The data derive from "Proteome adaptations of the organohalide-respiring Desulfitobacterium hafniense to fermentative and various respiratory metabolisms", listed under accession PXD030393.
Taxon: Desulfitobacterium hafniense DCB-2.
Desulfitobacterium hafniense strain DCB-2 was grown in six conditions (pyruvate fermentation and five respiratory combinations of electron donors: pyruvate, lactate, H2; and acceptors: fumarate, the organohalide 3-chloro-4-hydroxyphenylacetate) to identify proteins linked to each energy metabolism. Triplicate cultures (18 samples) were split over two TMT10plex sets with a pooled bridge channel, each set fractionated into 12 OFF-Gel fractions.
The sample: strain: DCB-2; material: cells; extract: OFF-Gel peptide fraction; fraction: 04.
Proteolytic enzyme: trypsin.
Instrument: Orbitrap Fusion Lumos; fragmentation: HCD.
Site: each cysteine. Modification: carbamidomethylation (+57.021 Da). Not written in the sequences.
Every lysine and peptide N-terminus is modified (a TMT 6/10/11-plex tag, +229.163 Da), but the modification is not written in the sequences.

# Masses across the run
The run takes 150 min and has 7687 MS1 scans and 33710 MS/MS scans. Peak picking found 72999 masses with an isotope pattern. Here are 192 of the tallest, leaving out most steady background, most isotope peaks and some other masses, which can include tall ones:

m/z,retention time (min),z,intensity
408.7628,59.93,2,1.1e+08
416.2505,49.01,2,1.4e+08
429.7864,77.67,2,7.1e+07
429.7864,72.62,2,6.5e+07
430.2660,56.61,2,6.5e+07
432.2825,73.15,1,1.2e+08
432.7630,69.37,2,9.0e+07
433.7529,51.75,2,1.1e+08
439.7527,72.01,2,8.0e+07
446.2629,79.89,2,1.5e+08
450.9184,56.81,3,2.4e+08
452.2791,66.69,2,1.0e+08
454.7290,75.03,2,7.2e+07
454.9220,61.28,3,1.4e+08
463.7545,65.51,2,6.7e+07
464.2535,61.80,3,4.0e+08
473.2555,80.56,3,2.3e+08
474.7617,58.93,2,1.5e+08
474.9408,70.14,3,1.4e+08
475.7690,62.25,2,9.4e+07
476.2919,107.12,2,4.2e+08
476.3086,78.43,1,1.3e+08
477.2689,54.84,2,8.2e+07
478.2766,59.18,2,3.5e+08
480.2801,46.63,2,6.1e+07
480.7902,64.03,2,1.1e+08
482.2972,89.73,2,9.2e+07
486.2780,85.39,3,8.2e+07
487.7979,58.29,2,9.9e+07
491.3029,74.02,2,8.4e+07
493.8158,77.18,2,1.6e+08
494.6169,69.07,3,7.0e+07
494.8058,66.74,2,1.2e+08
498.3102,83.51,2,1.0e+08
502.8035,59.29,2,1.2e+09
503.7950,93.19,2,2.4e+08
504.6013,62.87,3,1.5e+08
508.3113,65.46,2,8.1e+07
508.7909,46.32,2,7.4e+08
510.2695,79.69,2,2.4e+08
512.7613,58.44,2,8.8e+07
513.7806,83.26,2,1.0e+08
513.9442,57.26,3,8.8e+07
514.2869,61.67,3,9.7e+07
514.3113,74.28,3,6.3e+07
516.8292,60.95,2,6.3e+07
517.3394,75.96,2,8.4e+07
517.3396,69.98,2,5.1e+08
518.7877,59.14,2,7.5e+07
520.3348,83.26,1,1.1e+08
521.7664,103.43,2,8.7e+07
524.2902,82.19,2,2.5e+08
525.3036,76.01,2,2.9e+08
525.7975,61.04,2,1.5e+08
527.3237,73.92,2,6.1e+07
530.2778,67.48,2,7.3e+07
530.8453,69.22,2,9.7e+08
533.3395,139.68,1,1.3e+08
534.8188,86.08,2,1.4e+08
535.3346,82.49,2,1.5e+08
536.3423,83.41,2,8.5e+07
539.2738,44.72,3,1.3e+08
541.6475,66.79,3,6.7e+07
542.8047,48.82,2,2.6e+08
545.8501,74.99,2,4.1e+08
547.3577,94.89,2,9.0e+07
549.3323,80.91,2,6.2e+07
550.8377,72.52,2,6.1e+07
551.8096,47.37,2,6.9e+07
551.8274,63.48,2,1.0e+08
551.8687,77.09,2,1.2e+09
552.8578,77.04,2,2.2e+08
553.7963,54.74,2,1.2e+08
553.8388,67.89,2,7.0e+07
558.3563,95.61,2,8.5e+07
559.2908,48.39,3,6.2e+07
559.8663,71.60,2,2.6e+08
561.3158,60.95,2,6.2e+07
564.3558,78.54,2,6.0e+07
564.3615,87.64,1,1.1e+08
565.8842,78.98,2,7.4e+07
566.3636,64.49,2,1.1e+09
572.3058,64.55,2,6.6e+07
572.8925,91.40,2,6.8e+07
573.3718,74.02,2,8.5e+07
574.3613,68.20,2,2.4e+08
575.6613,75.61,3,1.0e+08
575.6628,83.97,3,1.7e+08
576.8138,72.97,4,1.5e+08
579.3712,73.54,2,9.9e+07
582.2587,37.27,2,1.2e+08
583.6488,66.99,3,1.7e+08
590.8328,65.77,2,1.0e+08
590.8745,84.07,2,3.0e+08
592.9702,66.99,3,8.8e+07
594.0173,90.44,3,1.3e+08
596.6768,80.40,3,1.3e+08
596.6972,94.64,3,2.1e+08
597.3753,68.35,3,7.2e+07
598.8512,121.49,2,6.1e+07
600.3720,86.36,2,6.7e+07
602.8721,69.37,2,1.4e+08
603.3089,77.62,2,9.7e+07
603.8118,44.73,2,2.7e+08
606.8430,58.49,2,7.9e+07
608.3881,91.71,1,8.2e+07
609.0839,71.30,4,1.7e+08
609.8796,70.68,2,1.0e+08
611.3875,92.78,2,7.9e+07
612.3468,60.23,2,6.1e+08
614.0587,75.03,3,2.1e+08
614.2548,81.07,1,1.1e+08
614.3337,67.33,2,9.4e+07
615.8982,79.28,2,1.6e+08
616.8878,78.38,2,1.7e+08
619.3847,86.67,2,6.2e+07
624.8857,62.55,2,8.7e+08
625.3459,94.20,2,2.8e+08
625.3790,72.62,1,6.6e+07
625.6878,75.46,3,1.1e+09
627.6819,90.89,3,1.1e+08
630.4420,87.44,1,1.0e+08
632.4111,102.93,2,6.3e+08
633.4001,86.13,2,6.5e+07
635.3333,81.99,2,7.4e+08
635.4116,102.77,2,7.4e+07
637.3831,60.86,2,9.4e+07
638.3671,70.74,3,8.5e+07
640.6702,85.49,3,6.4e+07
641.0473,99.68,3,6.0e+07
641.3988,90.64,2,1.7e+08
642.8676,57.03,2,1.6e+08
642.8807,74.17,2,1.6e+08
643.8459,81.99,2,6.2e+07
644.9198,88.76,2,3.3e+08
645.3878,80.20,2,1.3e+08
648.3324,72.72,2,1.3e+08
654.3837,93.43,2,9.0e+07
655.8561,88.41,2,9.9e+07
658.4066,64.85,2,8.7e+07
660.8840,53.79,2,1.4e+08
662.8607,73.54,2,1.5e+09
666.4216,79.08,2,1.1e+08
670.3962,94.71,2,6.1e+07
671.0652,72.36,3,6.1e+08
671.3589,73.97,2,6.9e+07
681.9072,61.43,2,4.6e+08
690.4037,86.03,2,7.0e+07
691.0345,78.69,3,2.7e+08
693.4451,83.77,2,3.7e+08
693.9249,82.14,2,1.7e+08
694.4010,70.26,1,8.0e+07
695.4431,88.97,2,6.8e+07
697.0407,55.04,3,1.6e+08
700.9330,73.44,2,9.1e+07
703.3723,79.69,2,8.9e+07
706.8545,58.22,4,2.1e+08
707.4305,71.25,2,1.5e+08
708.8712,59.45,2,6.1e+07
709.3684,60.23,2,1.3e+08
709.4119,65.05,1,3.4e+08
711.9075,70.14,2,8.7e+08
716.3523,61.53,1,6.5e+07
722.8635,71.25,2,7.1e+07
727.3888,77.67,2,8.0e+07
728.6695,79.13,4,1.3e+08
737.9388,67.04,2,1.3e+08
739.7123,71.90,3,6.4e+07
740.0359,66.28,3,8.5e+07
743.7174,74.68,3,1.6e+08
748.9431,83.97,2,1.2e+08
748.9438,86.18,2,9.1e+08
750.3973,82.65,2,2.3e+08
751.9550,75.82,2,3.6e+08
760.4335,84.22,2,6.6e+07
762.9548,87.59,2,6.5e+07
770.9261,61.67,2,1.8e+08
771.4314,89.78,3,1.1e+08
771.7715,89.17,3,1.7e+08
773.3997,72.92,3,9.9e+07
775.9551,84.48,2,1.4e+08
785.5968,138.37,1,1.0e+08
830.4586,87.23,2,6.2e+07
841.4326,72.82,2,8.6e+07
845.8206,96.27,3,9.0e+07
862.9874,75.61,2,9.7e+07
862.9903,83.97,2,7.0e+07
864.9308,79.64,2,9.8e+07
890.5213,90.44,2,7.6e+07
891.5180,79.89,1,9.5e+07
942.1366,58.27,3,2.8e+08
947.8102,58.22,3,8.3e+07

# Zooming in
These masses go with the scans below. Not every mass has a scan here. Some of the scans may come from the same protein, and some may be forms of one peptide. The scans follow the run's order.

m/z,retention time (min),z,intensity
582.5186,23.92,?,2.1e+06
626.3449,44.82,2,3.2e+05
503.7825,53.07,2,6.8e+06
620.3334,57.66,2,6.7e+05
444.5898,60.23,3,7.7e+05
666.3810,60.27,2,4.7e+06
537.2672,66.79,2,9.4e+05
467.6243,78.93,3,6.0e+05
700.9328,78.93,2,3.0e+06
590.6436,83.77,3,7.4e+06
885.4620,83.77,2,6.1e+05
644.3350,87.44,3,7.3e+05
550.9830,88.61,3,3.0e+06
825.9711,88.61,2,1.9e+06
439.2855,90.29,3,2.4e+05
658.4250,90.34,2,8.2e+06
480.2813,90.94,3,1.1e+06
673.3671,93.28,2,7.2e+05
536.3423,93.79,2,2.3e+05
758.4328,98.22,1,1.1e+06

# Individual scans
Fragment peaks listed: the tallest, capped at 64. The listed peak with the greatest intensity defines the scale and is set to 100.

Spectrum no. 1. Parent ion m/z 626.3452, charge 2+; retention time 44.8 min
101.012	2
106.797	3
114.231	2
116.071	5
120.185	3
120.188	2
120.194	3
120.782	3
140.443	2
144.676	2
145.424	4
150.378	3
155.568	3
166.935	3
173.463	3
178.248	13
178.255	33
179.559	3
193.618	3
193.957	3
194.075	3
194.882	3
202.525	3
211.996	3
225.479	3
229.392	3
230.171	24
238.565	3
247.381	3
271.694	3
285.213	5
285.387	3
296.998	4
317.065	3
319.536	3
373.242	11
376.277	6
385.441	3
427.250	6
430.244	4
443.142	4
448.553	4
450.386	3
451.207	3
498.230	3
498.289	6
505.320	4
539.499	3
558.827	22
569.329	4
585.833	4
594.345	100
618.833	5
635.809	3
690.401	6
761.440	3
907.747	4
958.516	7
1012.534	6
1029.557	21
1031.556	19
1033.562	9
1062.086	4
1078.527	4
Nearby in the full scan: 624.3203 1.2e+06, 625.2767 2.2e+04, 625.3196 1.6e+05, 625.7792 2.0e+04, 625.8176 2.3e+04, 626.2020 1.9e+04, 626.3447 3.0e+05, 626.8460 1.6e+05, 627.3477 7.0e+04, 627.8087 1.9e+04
Fragment annotation: {"376.277": "y1", "505.320": "y2", "690.401": "y4", "761.440": "y5", "427.250": "b2-CH4SO", "498.289": "b3-CH4SO", "569.329": "b4-CH4SO", "594.345": "precursor-CH4SO 2+", "230.171": "intact tag"}
Peptide: M[Oxidation]NAANEK (65%)
Source protein: Small ribosomal subunit protein uS19 (rpsS, B8G1X0), if the peptide is right

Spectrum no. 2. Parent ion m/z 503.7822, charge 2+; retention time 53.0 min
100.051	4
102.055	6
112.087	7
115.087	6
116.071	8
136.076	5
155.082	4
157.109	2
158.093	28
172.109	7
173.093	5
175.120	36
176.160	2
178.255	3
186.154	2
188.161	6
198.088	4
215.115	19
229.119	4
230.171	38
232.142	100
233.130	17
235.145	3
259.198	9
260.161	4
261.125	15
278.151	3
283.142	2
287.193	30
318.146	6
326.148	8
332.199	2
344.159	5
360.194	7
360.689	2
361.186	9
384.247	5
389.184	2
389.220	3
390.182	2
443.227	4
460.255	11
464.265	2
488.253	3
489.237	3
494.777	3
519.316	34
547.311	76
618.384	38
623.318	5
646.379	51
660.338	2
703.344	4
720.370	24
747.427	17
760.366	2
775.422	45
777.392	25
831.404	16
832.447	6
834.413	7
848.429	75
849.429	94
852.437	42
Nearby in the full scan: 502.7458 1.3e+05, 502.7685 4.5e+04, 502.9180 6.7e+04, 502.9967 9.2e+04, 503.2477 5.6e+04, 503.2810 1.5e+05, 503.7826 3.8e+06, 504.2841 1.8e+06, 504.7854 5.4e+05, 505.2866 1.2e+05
Fragment annotation: {"175.120": "y1", "232.142": "y2", "361.186": "y3", "460.255": "y4", "623.318": "y5", "720.370": "y6", "360.689": "y6 2+", "287.193": "b1", "384.247": "b2", "547.311": "b3", "646.379": "b4", "775.422": "b5", "832.447": "b6", "157.109": "y1-H2O", "158.093": "y1-NH3", "215.115": "y2-NH3", "344.159": "y3-NH3", "443.227": "y4-NH3", "703.344": "y6-NH3", "259.198": "a1", "519.316": "a3", "618.384": "a4", "747.427": "a5", "494.777": "precursor-H2O 2+", "229.119": "VE internal", "233.130": "PY-CO internal", "261.125": "PY internal", "360.194": "PYV internal", "489.237": "PYVE internal", "102.055": "imm E", "112.087": "imm R-NH3", "136.076": "imm Y", "230.171": "intact tag"}
Peptide: GPYVEGR (99%)
Source protein: Small ribosomal subunit protein uS19 (rpsS, B8G1X0)

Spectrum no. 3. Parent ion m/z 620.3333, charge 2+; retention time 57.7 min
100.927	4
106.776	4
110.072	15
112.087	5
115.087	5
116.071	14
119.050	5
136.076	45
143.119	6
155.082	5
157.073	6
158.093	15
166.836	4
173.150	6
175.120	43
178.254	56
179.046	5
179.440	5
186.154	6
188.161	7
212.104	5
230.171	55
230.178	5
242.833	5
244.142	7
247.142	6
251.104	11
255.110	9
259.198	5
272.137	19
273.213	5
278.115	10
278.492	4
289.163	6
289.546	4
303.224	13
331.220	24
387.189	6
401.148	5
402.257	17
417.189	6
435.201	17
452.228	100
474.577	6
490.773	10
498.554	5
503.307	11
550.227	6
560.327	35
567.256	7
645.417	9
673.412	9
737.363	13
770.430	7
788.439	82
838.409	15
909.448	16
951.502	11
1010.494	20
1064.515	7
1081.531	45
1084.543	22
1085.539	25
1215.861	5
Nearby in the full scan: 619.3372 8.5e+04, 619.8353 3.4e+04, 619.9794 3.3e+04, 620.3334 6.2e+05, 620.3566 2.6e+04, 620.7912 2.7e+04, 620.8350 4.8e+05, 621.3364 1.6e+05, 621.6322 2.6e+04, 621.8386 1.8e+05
Fragment annotation: {"175.120": "y1", "289.163": "y2", "452.228": "y3", "567.256": "y4", "737.363": "y6", "838.409": "y7", "909.448": "y8", "331.220": "b1", "402.257": "b2", "503.307": "b3", "560.327": "b4", "673.412": "b5", "788.439": "b6", "951.502": "b7", "158.093": "y1-NH3", "272.137": "y2-NH3", "435.201": "y3-NH3", "550.227": "y4-NH3", "770.430": "b6-H2O", "303.224": "a1", "645.417": "a5", "278.115": "YN internal", "387.189": "TGID internal", "112.087": "imm R-NH3", "136.076": "imm Y", "230.171": "intact tag"}
Peptide: TATGIDYNR (99%)
Source protein: DNA repair protein RadA (radA, B8G1T4)

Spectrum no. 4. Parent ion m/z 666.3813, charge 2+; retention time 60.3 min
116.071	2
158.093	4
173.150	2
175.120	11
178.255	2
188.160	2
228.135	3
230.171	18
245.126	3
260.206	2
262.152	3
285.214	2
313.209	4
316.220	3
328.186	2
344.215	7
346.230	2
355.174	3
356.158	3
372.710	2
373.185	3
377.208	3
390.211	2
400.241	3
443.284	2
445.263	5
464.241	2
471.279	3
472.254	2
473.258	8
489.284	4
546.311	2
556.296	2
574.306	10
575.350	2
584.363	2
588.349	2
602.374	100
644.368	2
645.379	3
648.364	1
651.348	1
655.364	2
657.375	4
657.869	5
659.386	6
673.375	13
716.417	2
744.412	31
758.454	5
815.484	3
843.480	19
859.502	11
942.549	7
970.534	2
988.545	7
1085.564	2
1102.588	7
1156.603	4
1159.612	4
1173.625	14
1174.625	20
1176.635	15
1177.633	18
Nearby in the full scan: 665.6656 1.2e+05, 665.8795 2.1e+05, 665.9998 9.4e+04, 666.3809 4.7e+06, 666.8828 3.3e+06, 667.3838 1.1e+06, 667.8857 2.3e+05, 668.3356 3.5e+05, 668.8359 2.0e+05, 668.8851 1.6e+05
Fragment annotation: {"175.120": "y1", "262.152": "y2", "390.211": "y3", "489.284": "y4", "588.349": "y5", "659.386": "y6", "758.454": "y7", "859.502": "y8", "988.545": "y9", "344.215": "b1", "473.258": "b2", "574.306": "b3", "673.375": "b4", "744.412": "b5", "843.480": "b6", "942.549": "b7", "158.093": "y1-NH3", "245.126": "y2-NH3", "373.185": "y3-NH3", "472.254": "y4-NH3", "970.534": "y9-H2O", "556.296": "b3-H2O", "655.364": "b4-H2O", "316.220": "a1", "445.263": "a2", "546.311": "a3", "645.379": "a4", "716.417": "a5", "815.484": "a6", "657.375": "precursor-H2O 2+", "657.869": "precursor-NH3 2+", "228.135": "VQ internal", "230.171": "intact tag"}
Peptide: NETVAVVQSR (99%)
Source protein: Formiminotransferase-cyclodeaminase (Dhaf_3495, B8FQ52)

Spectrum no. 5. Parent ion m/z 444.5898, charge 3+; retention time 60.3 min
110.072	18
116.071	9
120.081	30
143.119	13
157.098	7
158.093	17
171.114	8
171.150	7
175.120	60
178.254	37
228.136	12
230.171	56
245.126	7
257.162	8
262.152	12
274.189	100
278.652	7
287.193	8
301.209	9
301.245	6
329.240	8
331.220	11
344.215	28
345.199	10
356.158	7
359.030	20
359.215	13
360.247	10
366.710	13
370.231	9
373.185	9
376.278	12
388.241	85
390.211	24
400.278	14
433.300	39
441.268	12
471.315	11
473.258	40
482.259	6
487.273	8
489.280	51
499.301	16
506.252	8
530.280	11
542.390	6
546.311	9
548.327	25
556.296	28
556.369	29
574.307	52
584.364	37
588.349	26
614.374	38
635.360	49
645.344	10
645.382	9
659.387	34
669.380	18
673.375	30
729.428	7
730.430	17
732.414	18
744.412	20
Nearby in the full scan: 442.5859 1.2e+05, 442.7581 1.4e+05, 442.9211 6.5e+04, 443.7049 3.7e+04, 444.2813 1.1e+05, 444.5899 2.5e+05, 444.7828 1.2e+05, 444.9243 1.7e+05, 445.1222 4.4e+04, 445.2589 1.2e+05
The same neutral mass as scan 4, at another charge and at about the same time. Recurring here: that scan's b4, b5, y1, y2, y3, y4, y5 and y6.
Fragment annotation: {"175.120": "y1", "262.152": "y2", "390.211": "y3", "489.280": "y4", "588.349": "y5", "659.387": "y6", "344.215": "b1", "473.258": "b2", "574.307": "b3", "673.375": "b4", "744.412": "b5", "158.093": "y1-NH3", "245.126": "y2-NH3", "373.185": "y3-NH3", "556.296": "b3-H2O", "546.311": "a3", "645.382": "a4", "230.171": "intact tag"}
Peptide: NETVAVVQSR (99%)
Source protein: Formiminotransferase-cyclodeaminase (Dhaf_3495, B8FQ52)

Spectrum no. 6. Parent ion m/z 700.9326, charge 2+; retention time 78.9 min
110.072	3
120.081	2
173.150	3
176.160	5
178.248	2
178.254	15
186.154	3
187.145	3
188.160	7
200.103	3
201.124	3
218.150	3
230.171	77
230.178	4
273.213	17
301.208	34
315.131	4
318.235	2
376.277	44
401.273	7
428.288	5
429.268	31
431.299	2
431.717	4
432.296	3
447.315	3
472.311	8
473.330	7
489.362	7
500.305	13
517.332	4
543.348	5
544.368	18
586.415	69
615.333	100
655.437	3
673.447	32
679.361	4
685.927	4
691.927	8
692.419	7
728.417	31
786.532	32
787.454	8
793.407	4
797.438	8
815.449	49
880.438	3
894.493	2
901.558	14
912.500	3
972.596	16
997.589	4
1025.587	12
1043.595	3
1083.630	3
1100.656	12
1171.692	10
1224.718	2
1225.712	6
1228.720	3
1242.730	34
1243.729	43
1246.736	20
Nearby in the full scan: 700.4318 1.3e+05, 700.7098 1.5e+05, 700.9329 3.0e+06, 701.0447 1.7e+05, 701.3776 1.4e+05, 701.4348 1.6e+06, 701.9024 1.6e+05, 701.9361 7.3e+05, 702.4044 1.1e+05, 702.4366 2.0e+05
Fragment annotation: {"376.277": "y1", "489.362": "y2", "586.415": "y3", "673.447": "y4", "786.532": "y5", "901.558": "y6", "972.596": "y7", "1100.656": "y8", "301.208": "b1", "429.268": "b2", "500.305": "b3", "615.333": "b4", "728.417": "b5", "815.449": "b6", "912.500": "b7", "1025.587": "b8", "655.437": "y4-H2O", "1083.630": "y8-NH3", "797.438": "b6-H2O", "894.493": "b7-H2O", "273.213": "a1", "401.273": "a2", "472.311": "a3", "787.454": "a6", "997.589": "a8", "691.927": "precursor-H2O 2+", "692.419": "precursor-NH3 2+", "200.103": "QA internal", "201.124": "LS internal", "315.131": "QAD internal", "230.171": "intact tag"}
Peptide: AQADLSPLK (99%)
Source protein: UDP-3-O-(3-hydroxymyristoyl)-like protein (Dhaf_4502, B8FWK5)

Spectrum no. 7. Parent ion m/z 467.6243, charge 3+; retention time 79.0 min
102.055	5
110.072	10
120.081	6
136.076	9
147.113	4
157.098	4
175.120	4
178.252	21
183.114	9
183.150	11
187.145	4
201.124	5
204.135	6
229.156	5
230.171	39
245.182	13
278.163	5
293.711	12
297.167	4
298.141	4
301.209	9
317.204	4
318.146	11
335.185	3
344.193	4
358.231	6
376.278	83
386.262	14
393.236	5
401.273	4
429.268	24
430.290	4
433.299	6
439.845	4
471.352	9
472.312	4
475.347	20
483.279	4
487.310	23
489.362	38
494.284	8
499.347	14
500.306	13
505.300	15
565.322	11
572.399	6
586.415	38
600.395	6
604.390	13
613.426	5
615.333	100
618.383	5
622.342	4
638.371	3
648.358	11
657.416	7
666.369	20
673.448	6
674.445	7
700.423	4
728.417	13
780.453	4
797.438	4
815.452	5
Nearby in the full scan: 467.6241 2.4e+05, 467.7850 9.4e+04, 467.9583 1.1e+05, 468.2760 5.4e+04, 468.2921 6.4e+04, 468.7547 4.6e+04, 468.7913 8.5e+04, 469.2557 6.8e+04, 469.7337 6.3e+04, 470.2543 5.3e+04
Same neutral mass as scan 6, at another charge and at about the same time. Recurring here: that scan's b3, b4, b5, b6, y1, y2, y3 and y4.
Fragment annotation: {"376.278": "y1", "489.362": "y2", "245.182": "y2 2+", "586.415": "y3", "293.711": "y3 2+", "673.448": "y4", "301.209": "b1", "429.268": "b2", "500.306": "b3", "615.333": "b4", "728.417": "b5", "815.452": "b6", "471.352": "y2-H2O", "483.279": "b3-NH3", "797.438": "b6-H2O", "401.273": "a2", "472.312": "a3", "700.423": "a5", "183.114": "LS-H2O internal", "201.124": "LS internal", "230.171": "intact tag"}
Peptide: AQADLSPLK (99%)
Source protein: UDP-3-O-(3-hydroxymyristoyl)-like protein (Dhaf_4502, B8FWK5)

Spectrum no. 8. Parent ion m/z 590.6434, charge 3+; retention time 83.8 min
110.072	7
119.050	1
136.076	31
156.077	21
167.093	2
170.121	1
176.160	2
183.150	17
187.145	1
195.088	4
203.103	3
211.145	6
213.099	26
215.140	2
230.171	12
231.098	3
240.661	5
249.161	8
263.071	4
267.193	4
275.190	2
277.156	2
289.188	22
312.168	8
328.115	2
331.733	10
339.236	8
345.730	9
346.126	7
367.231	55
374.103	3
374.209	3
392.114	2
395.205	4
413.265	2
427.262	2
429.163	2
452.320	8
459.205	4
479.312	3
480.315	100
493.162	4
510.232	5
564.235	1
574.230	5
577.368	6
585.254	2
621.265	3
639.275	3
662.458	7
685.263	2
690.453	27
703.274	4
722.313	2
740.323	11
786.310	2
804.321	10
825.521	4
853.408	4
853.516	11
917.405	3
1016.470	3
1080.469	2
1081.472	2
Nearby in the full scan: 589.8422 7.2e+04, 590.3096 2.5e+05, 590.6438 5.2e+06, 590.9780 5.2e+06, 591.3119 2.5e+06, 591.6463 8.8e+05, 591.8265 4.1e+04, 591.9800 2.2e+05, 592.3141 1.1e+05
Fragment annotation: {"156.077": "y1", "213.099": "y2", "312.168": "y3", "459.205": "y4", "574.230": "y5", "703.274": "y6", "804.321": "y7", "917.405": "y8", "1080.469": "y9", "367.231": "b1", "480.315": "b2", "240.661": "b2 2+", "577.368": "b3", "289.188": "b3 2+", "690.453": "b4", "345.730": "b4 2+", "853.516": "b5", "427.262": "b5 2+", "195.088": "y2-H2O", "395.205": "y4-CH4SO", "510.232": "y5-CH4SO", "639.275": "y6-CH4SO", "685.263": "y6-H2O", "740.323": "y7-CH4SO", "786.310": "y7-H2O", "853.408": "y8-CH4SO", "1016.470": "y9-CH4SO", "339.236": "a1", "452.320": "a2", "662.458": "a4", "825.521": "a5", "183.150": "IP-CO internal", "187.145": "IT-CO internal", "203.103": "TE-CO internal", "211.145": "IP internal", "215.140": "IT internal", "231.098": "TE internal", "249.161": "IY-CO internal", "263.071": "DM[Oxidation] internal", "277.156": "IY internal", "328.115": "TED-H2O internal", "346.126": "TED internal", "374.103": "EDM[Oxidation]-H2O internal", "374.209": "PIY internal", "392.114": "EDM[Oxidation] internal", "493.162": "TEDM[Oxidation] internal", "110.072": "imm H", "136.076": "imm Y", "230.171": "intact tag", "1081.472": "y9 13C"}
Peptide: HIPIYITEDM[Oxidation]VGH (99%)
Source protein: Small ribosomal subunit protein uS19 (rpsS, B8G1X0)

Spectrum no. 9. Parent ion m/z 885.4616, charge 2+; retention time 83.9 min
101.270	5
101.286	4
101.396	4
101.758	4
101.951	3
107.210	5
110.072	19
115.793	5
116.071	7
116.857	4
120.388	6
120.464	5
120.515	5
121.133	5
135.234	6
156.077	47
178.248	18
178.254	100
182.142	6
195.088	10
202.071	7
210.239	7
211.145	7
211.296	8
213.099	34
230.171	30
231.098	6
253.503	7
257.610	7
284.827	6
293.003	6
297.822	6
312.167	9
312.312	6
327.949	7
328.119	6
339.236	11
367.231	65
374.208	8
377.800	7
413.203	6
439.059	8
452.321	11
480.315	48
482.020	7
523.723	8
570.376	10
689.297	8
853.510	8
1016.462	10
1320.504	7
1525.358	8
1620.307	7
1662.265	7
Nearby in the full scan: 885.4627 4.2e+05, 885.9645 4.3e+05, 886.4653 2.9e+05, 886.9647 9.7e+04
The same neutral mass as scan 8, in a different charge state and at about the same time. Recurring here: scan 8's b1, b2, b5, y1, y2 and y3.
Fragment annotation: {"156.077": "y1", "213.099": "y2", "312.167": "y3", "367.231": "b1", "480.315": "b2", "853.510": "b5", "195.088": "y2-H2O", "339.236": "a1", "452.321": "a2", "374.208": "PIY internal", "110.072": "imm H", "230.171": "intact tag"}
Peptide: HIPIYITEDM[Oxidation]VGH (98%)
Source protein: Small ribosomal subunit protein uS19 (rpsS, B8G1X0)

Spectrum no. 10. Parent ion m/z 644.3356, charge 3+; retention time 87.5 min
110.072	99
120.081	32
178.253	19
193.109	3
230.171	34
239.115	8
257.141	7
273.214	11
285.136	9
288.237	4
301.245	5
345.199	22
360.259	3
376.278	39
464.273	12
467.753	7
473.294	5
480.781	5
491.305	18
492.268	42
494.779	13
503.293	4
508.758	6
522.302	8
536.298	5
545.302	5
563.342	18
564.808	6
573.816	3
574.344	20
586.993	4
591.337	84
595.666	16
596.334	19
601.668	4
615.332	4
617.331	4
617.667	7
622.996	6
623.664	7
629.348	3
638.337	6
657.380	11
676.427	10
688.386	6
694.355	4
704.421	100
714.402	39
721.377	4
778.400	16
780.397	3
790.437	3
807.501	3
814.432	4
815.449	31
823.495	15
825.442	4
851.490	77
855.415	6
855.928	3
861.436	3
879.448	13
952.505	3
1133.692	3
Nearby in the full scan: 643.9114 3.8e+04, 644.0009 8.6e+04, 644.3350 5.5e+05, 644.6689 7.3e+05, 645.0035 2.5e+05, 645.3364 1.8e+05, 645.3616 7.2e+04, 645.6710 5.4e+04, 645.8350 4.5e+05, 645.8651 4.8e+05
Fragment annotation: {"376.278": "y1", "491.305": "y2", "638.337": "y3", "345.199": "b1", "492.268": "b2", "591.337": "b3", "704.421": "b4", "851.490": "b5", "494.779": "b6 2+", "545.302": "b7 2+", "573.816": "b8 2+", "473.294": "y2-H2O", "574.344": "y3-CH4SO", "721.377": "y4-CH4SO", "778.400": "y5-CH4SO", "879.448": "y6-CH4SO", "536.298": "b7-H2O 2+", "564.808": "b8-H2O 2+", "464.273": "a2", "563.342": "a3", "676.427": "a4", "823.495": "a5", "239.115": "HT internal", "257.141": "FH-CO internal", "285.136": "FH internal", "110.072": "imm H", "120.081": "imm F", "230.171": "intact tag"}
Peptide: DFVIFHTGM[Oxidation]M[Oxidation]DK (99%)
Source protein: Cyclase family protein (Dhaf_0509, B8FU27)

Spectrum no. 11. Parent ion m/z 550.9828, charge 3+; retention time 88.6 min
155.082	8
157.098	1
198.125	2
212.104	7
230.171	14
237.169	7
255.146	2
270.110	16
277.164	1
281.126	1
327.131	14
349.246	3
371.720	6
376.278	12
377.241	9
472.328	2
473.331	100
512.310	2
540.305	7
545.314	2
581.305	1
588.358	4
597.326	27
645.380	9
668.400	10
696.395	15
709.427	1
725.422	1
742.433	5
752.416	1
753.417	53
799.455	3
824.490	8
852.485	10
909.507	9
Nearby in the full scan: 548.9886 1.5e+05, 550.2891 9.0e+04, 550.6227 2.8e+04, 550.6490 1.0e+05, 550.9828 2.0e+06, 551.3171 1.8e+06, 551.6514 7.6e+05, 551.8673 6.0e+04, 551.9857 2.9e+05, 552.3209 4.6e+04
Fragment annotation: {"376.278": "y1", "473.331": "y2", "237.169": "y2 2+", "588.358": "y3", "645.380": "y4", "742.433": "y5", "371.720": "y5 2+", "799.455": "y6", "377.241": "b1", "540.305": "b2", "597.326": "b3", "696.395": "b4", "753.417": "b5", "852.485": "b6", "909.507": "b7", "349.246": "a1", "512.310": "a2", "668.400": "a4", "725.422": "a5", "824.490": "a6", "155.082": "GP internal", "157.098": "GV internal", "212.104": "GPG internal", "270.110": "PGD internal", "327.131": "GPGD internal", "230.171": "intact tag"}
Peptide: FYGVGVGPGDPK (99%)
Source protein: Precorrin-2 C20-methyltransferase (Dhaf_1297, B8G235)

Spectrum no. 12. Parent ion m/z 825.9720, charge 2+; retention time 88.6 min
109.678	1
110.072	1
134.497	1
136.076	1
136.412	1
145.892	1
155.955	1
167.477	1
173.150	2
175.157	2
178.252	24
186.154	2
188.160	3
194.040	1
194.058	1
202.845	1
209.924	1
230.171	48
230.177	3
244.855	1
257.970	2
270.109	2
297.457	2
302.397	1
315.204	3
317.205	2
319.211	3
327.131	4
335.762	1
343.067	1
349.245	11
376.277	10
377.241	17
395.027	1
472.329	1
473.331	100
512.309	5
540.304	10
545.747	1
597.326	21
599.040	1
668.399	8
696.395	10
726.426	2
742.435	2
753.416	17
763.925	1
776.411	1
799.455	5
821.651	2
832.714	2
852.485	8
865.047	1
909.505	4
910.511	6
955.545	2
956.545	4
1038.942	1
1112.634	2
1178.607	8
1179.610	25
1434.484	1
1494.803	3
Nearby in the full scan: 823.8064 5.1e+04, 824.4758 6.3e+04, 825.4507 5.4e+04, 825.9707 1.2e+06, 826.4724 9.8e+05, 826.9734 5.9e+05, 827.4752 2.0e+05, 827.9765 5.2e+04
Same neutral mass as scan 11, in a different charge state and at about the same time. Shared peaks include that scan's b4, b5, b6, b7, y1, y2, y5 and y6.
Fragment annotation: {"376.277": "y1", "473.331": "y2", "742.435": "y5", "799.455": "y6", "955.545": "y8", "377.241": "b1", "540.304": "b2", "597.326": "b3", "696.395": "b4", "753.416": "b5", "852.485": "b6", "909.505": "b7", "1178.607": "b10", "349.245": "a1", "512.309": "a2", "668.399": "a4", "270.109": "PGD internal", "327.131": "GPGD internal", "136.076": "imm Y", "230.171": "intact tag"}
Peptide: FYGVGVGPGDPK (99%)
Source protein: Precorrin-2 C20-methyltransferase (Dhaf_1297, B8G235)

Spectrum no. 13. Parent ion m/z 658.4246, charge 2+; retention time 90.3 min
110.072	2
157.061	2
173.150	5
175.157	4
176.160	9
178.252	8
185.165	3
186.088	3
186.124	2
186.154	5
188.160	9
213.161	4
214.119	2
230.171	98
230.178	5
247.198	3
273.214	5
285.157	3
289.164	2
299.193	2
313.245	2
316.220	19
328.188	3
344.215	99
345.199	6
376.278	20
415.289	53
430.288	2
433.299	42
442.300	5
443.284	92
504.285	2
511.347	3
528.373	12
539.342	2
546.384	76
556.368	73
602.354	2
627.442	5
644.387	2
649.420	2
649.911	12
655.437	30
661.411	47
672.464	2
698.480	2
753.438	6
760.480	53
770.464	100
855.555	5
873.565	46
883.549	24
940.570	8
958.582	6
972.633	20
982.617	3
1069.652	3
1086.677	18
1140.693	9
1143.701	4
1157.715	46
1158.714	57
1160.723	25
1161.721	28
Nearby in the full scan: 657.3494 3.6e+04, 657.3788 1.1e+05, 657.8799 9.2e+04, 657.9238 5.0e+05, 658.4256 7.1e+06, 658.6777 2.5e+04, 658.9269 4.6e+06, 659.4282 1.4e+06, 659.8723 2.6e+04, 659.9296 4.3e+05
Fragment annotation: {"376.278": "y1", "433.299": "y2", "546.384": "y3", "661.411": "y4", "760.480": "y5", "873.565": "y6", "972.633": "y7", "344.215": "b1", "443.284": "b2", "556.368": "b3", "655.437": "b4", "770.464": "b5", "883.549": "b6", "940.570": "b7", "644.387": "y4-NH3", "855.555": "y6-H2O", "539.342": "b3-NH3", "753.438": "b5-NH3", "316.220": "a1", "415.289": "a2", "528.373": "a3", "627.442": "a4", "649.420": "precursor-H2O 2+", "649.911": "precursor-NH3 2+", "185.165": "VI-CO internal", "213.161": "VI internal", "328.188": "IVD internal", "230.171": "intact tag"}
Peptide: NVIVDLGK (99%)
Source protein: Transcription termination/antitermination protein NusA (nusA, B8FR09)

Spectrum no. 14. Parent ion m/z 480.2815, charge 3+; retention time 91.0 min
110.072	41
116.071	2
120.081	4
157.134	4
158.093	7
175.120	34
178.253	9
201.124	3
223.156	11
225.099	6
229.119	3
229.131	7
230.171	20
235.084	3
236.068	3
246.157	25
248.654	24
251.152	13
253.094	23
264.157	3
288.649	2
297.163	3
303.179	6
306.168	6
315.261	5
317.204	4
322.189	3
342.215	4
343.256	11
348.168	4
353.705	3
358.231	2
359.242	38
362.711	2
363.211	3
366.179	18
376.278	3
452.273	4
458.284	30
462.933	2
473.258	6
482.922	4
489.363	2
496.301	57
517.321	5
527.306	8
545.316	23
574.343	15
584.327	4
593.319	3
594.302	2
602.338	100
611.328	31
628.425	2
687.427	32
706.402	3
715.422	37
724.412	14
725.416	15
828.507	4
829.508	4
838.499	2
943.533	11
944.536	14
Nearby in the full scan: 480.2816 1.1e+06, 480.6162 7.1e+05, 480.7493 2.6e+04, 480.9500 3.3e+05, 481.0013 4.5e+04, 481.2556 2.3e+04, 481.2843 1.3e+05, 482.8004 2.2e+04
Fragment annotation: {"175.120": "y1", "246.157": "y2", "359.242": "y3", "496.301": "y4", "248.654": "y4 2+", "611.328": "y5", "306.168": "y5 2+", "724.412": "y6", "362.711": "y6 2+", "343.256": "b1", "458.284": "b2", "545.316": "b3", "602.338": "b4", "715.422": "b5", "828.507": "b6", "943.533": "b7", "158.093": "y1-NH3", "229.131": "y2-NH3", "342.215": "y3-NH3", "593.319": "y5-H2O", "594.302": "y5-NH3", "297.163": "y5-H2O 2+", "706.402": "y6-H2O", "353.705": "y6-H2O 2+", "527.306": "b3-H2O", "584.327": "b4-H2O", "315.261": "a1", "517.321": "a3", "574.343": "a4", "687.427": "a5", "201.124": "LD-CO internal", "223.156": "HL-CO internal", "225.099": "DH-CO internal", "229.119": "LD internal", "251.152": "HL internal", "253.094": "DH internal", "322.189": "HLA internal", "366.179": "LDH internal", "110.072": "imm H", "230.171": "intact tag", "829.508": "b6 13C"}
Peptide: LDSGLLDHLAR (99%)
Source protein: Transcriptional regulator, AraC family (Dhaf_3983, B8FSY0)

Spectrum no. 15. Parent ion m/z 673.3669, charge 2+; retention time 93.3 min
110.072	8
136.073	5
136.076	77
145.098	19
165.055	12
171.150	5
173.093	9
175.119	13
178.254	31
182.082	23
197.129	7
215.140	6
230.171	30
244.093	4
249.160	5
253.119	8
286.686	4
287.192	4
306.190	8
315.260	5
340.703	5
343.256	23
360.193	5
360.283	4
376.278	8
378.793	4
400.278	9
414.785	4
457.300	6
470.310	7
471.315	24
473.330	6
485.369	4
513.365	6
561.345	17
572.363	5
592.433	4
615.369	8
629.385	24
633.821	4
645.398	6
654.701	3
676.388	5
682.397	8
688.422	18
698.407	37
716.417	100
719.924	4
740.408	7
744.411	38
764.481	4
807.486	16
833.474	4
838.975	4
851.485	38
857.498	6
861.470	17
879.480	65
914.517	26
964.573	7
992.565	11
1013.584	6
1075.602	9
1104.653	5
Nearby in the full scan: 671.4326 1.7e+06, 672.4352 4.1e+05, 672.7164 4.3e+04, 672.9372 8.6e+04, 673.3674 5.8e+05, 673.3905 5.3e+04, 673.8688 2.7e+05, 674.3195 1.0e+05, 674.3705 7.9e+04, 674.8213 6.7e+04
Fragment annotation: {"182.082": "y1", "253.119": "y2", "343.256": "b1", "471.315": "b2", "572.363": "b3", "629.385": "b4", "716.417": "b5", "879.480": "b6", "992.565": "b7", "698.407": "b5-H2O", "861.470": "b6-H2O", "1075.602": "b8-H2O", "315.260": "a1", "688.422": "a5", "851.485": "a6", "964.573": "a7", "145.098": "TA-CO internal", "173.093": "TA internal", "197.129": "IT-H2O internal", "215.140": "IT internal", "136.076": "imm Y", "230.171": "intact tag"}
Peptide: IQTGSYITAY (99%)
Source protein: UDP-3-O-(3-hydroxymyristoyl)-like protein (Dhaf_4502, B8FWK5)

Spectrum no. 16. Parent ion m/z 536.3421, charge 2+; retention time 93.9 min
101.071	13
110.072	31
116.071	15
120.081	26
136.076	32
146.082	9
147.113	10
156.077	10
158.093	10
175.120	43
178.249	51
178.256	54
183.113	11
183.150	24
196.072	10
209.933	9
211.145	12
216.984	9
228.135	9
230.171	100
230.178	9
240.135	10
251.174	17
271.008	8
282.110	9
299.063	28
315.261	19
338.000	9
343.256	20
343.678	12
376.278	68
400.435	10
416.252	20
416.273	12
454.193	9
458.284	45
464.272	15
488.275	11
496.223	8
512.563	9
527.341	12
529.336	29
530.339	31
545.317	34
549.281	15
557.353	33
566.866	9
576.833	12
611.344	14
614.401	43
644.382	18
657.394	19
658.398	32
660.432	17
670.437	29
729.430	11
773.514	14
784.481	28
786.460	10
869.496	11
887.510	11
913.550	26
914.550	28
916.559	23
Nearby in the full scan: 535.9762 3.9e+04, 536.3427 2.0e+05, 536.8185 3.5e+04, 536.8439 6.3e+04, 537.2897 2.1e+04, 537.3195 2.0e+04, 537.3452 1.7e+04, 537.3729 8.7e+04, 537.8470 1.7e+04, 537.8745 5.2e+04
Fragment annotation: {"175.120": "y1", "614.401": "y5", "729.430": "y6", "343.256": "b1", "458.284": "b2", "557.353": "b3", "670.437": "b4", "784.481": "b5", "158.093": "y1-NH3", "315.261": "a1", "527.341": "precursor-H2O 2+", "230.171": "intact tag"}
Peptide: IDVLNIR (98%)
Source protein: Pyruvate phosphate dikinase PEP/pyruvate-binding (Dhaf_1046, B8FZN2)

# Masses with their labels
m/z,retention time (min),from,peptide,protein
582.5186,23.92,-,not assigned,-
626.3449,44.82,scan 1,M[Oxidation]NAANEK (uncertain),"rpsS, if the peptide is right"
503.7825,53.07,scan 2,GPYVEGR,rpsS
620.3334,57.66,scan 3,TATGIDYNR,radA
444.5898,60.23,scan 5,NETVAVVQSR,Formiminotransferase-cyclodeaminase (B8FQ52)
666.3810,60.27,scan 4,NETVAVVQSR,Formiminotransferase-cyclodeaminase (B8FQ52)
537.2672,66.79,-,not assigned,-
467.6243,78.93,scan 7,AQADLSPLK,UDP-3-O-(3-hydroxymyristoyl)-like protein (B8FWK5)
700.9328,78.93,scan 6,AQADLSPLK,UDP-3-O-(3-hydroxymyristoyl)-like protein (B8FWK5)
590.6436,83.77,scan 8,HIPIYITEDM[Oxidation]VGH,rpsS
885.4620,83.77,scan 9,HIPIYITEDM[Oxidation]VGH,rpsS
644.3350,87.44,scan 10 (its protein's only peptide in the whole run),DFVIFHTGM[Oxidation]M[Oxidation]DK,Cyclase family protein (B8FU27) (rests on one peptide)
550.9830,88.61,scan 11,FYGVGVGPGDPK,Precorrin-2 C20-methyltransferase (B8G235)
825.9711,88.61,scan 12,FYGVGVGPGDPK,Precorrin-2 C20-methyltransferase (B8G235)
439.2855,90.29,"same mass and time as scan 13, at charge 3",NVIVDLGK,nusA
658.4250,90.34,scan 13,NVIVDLGK,nusA
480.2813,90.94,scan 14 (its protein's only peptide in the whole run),LDSGLLDHLAR,"Transcriptional regulator, AraC family (B8FSY0) (rests on one peptide)"
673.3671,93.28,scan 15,IQTGSYITAY,UDP-3-O-(3-hydroxymyristoyl)-like protein (B8FWK5)
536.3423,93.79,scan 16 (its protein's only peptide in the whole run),IDVLNIR,Pyruvate phosphate dikinase PEP/pyruvate-binding (B8FZN2) (rests on one peptide)
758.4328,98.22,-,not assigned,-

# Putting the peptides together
- Scans 2, 8 and 9: 2 peptides of Small ribosomal subunit protein uS19 (rpsS, B8G1X0). These scans cover residues 8-14 and 57-69 of its 93 residues. Scan 1 may belong here too.
- Scans 6, 7 and 15: 2 peptides of UDP-3-O-(3-hydroxymyristoyl)-like protein (Dhaf_4502, B8FWK5). These scans cover residues 148-156 and 217-226 of its 322 residues.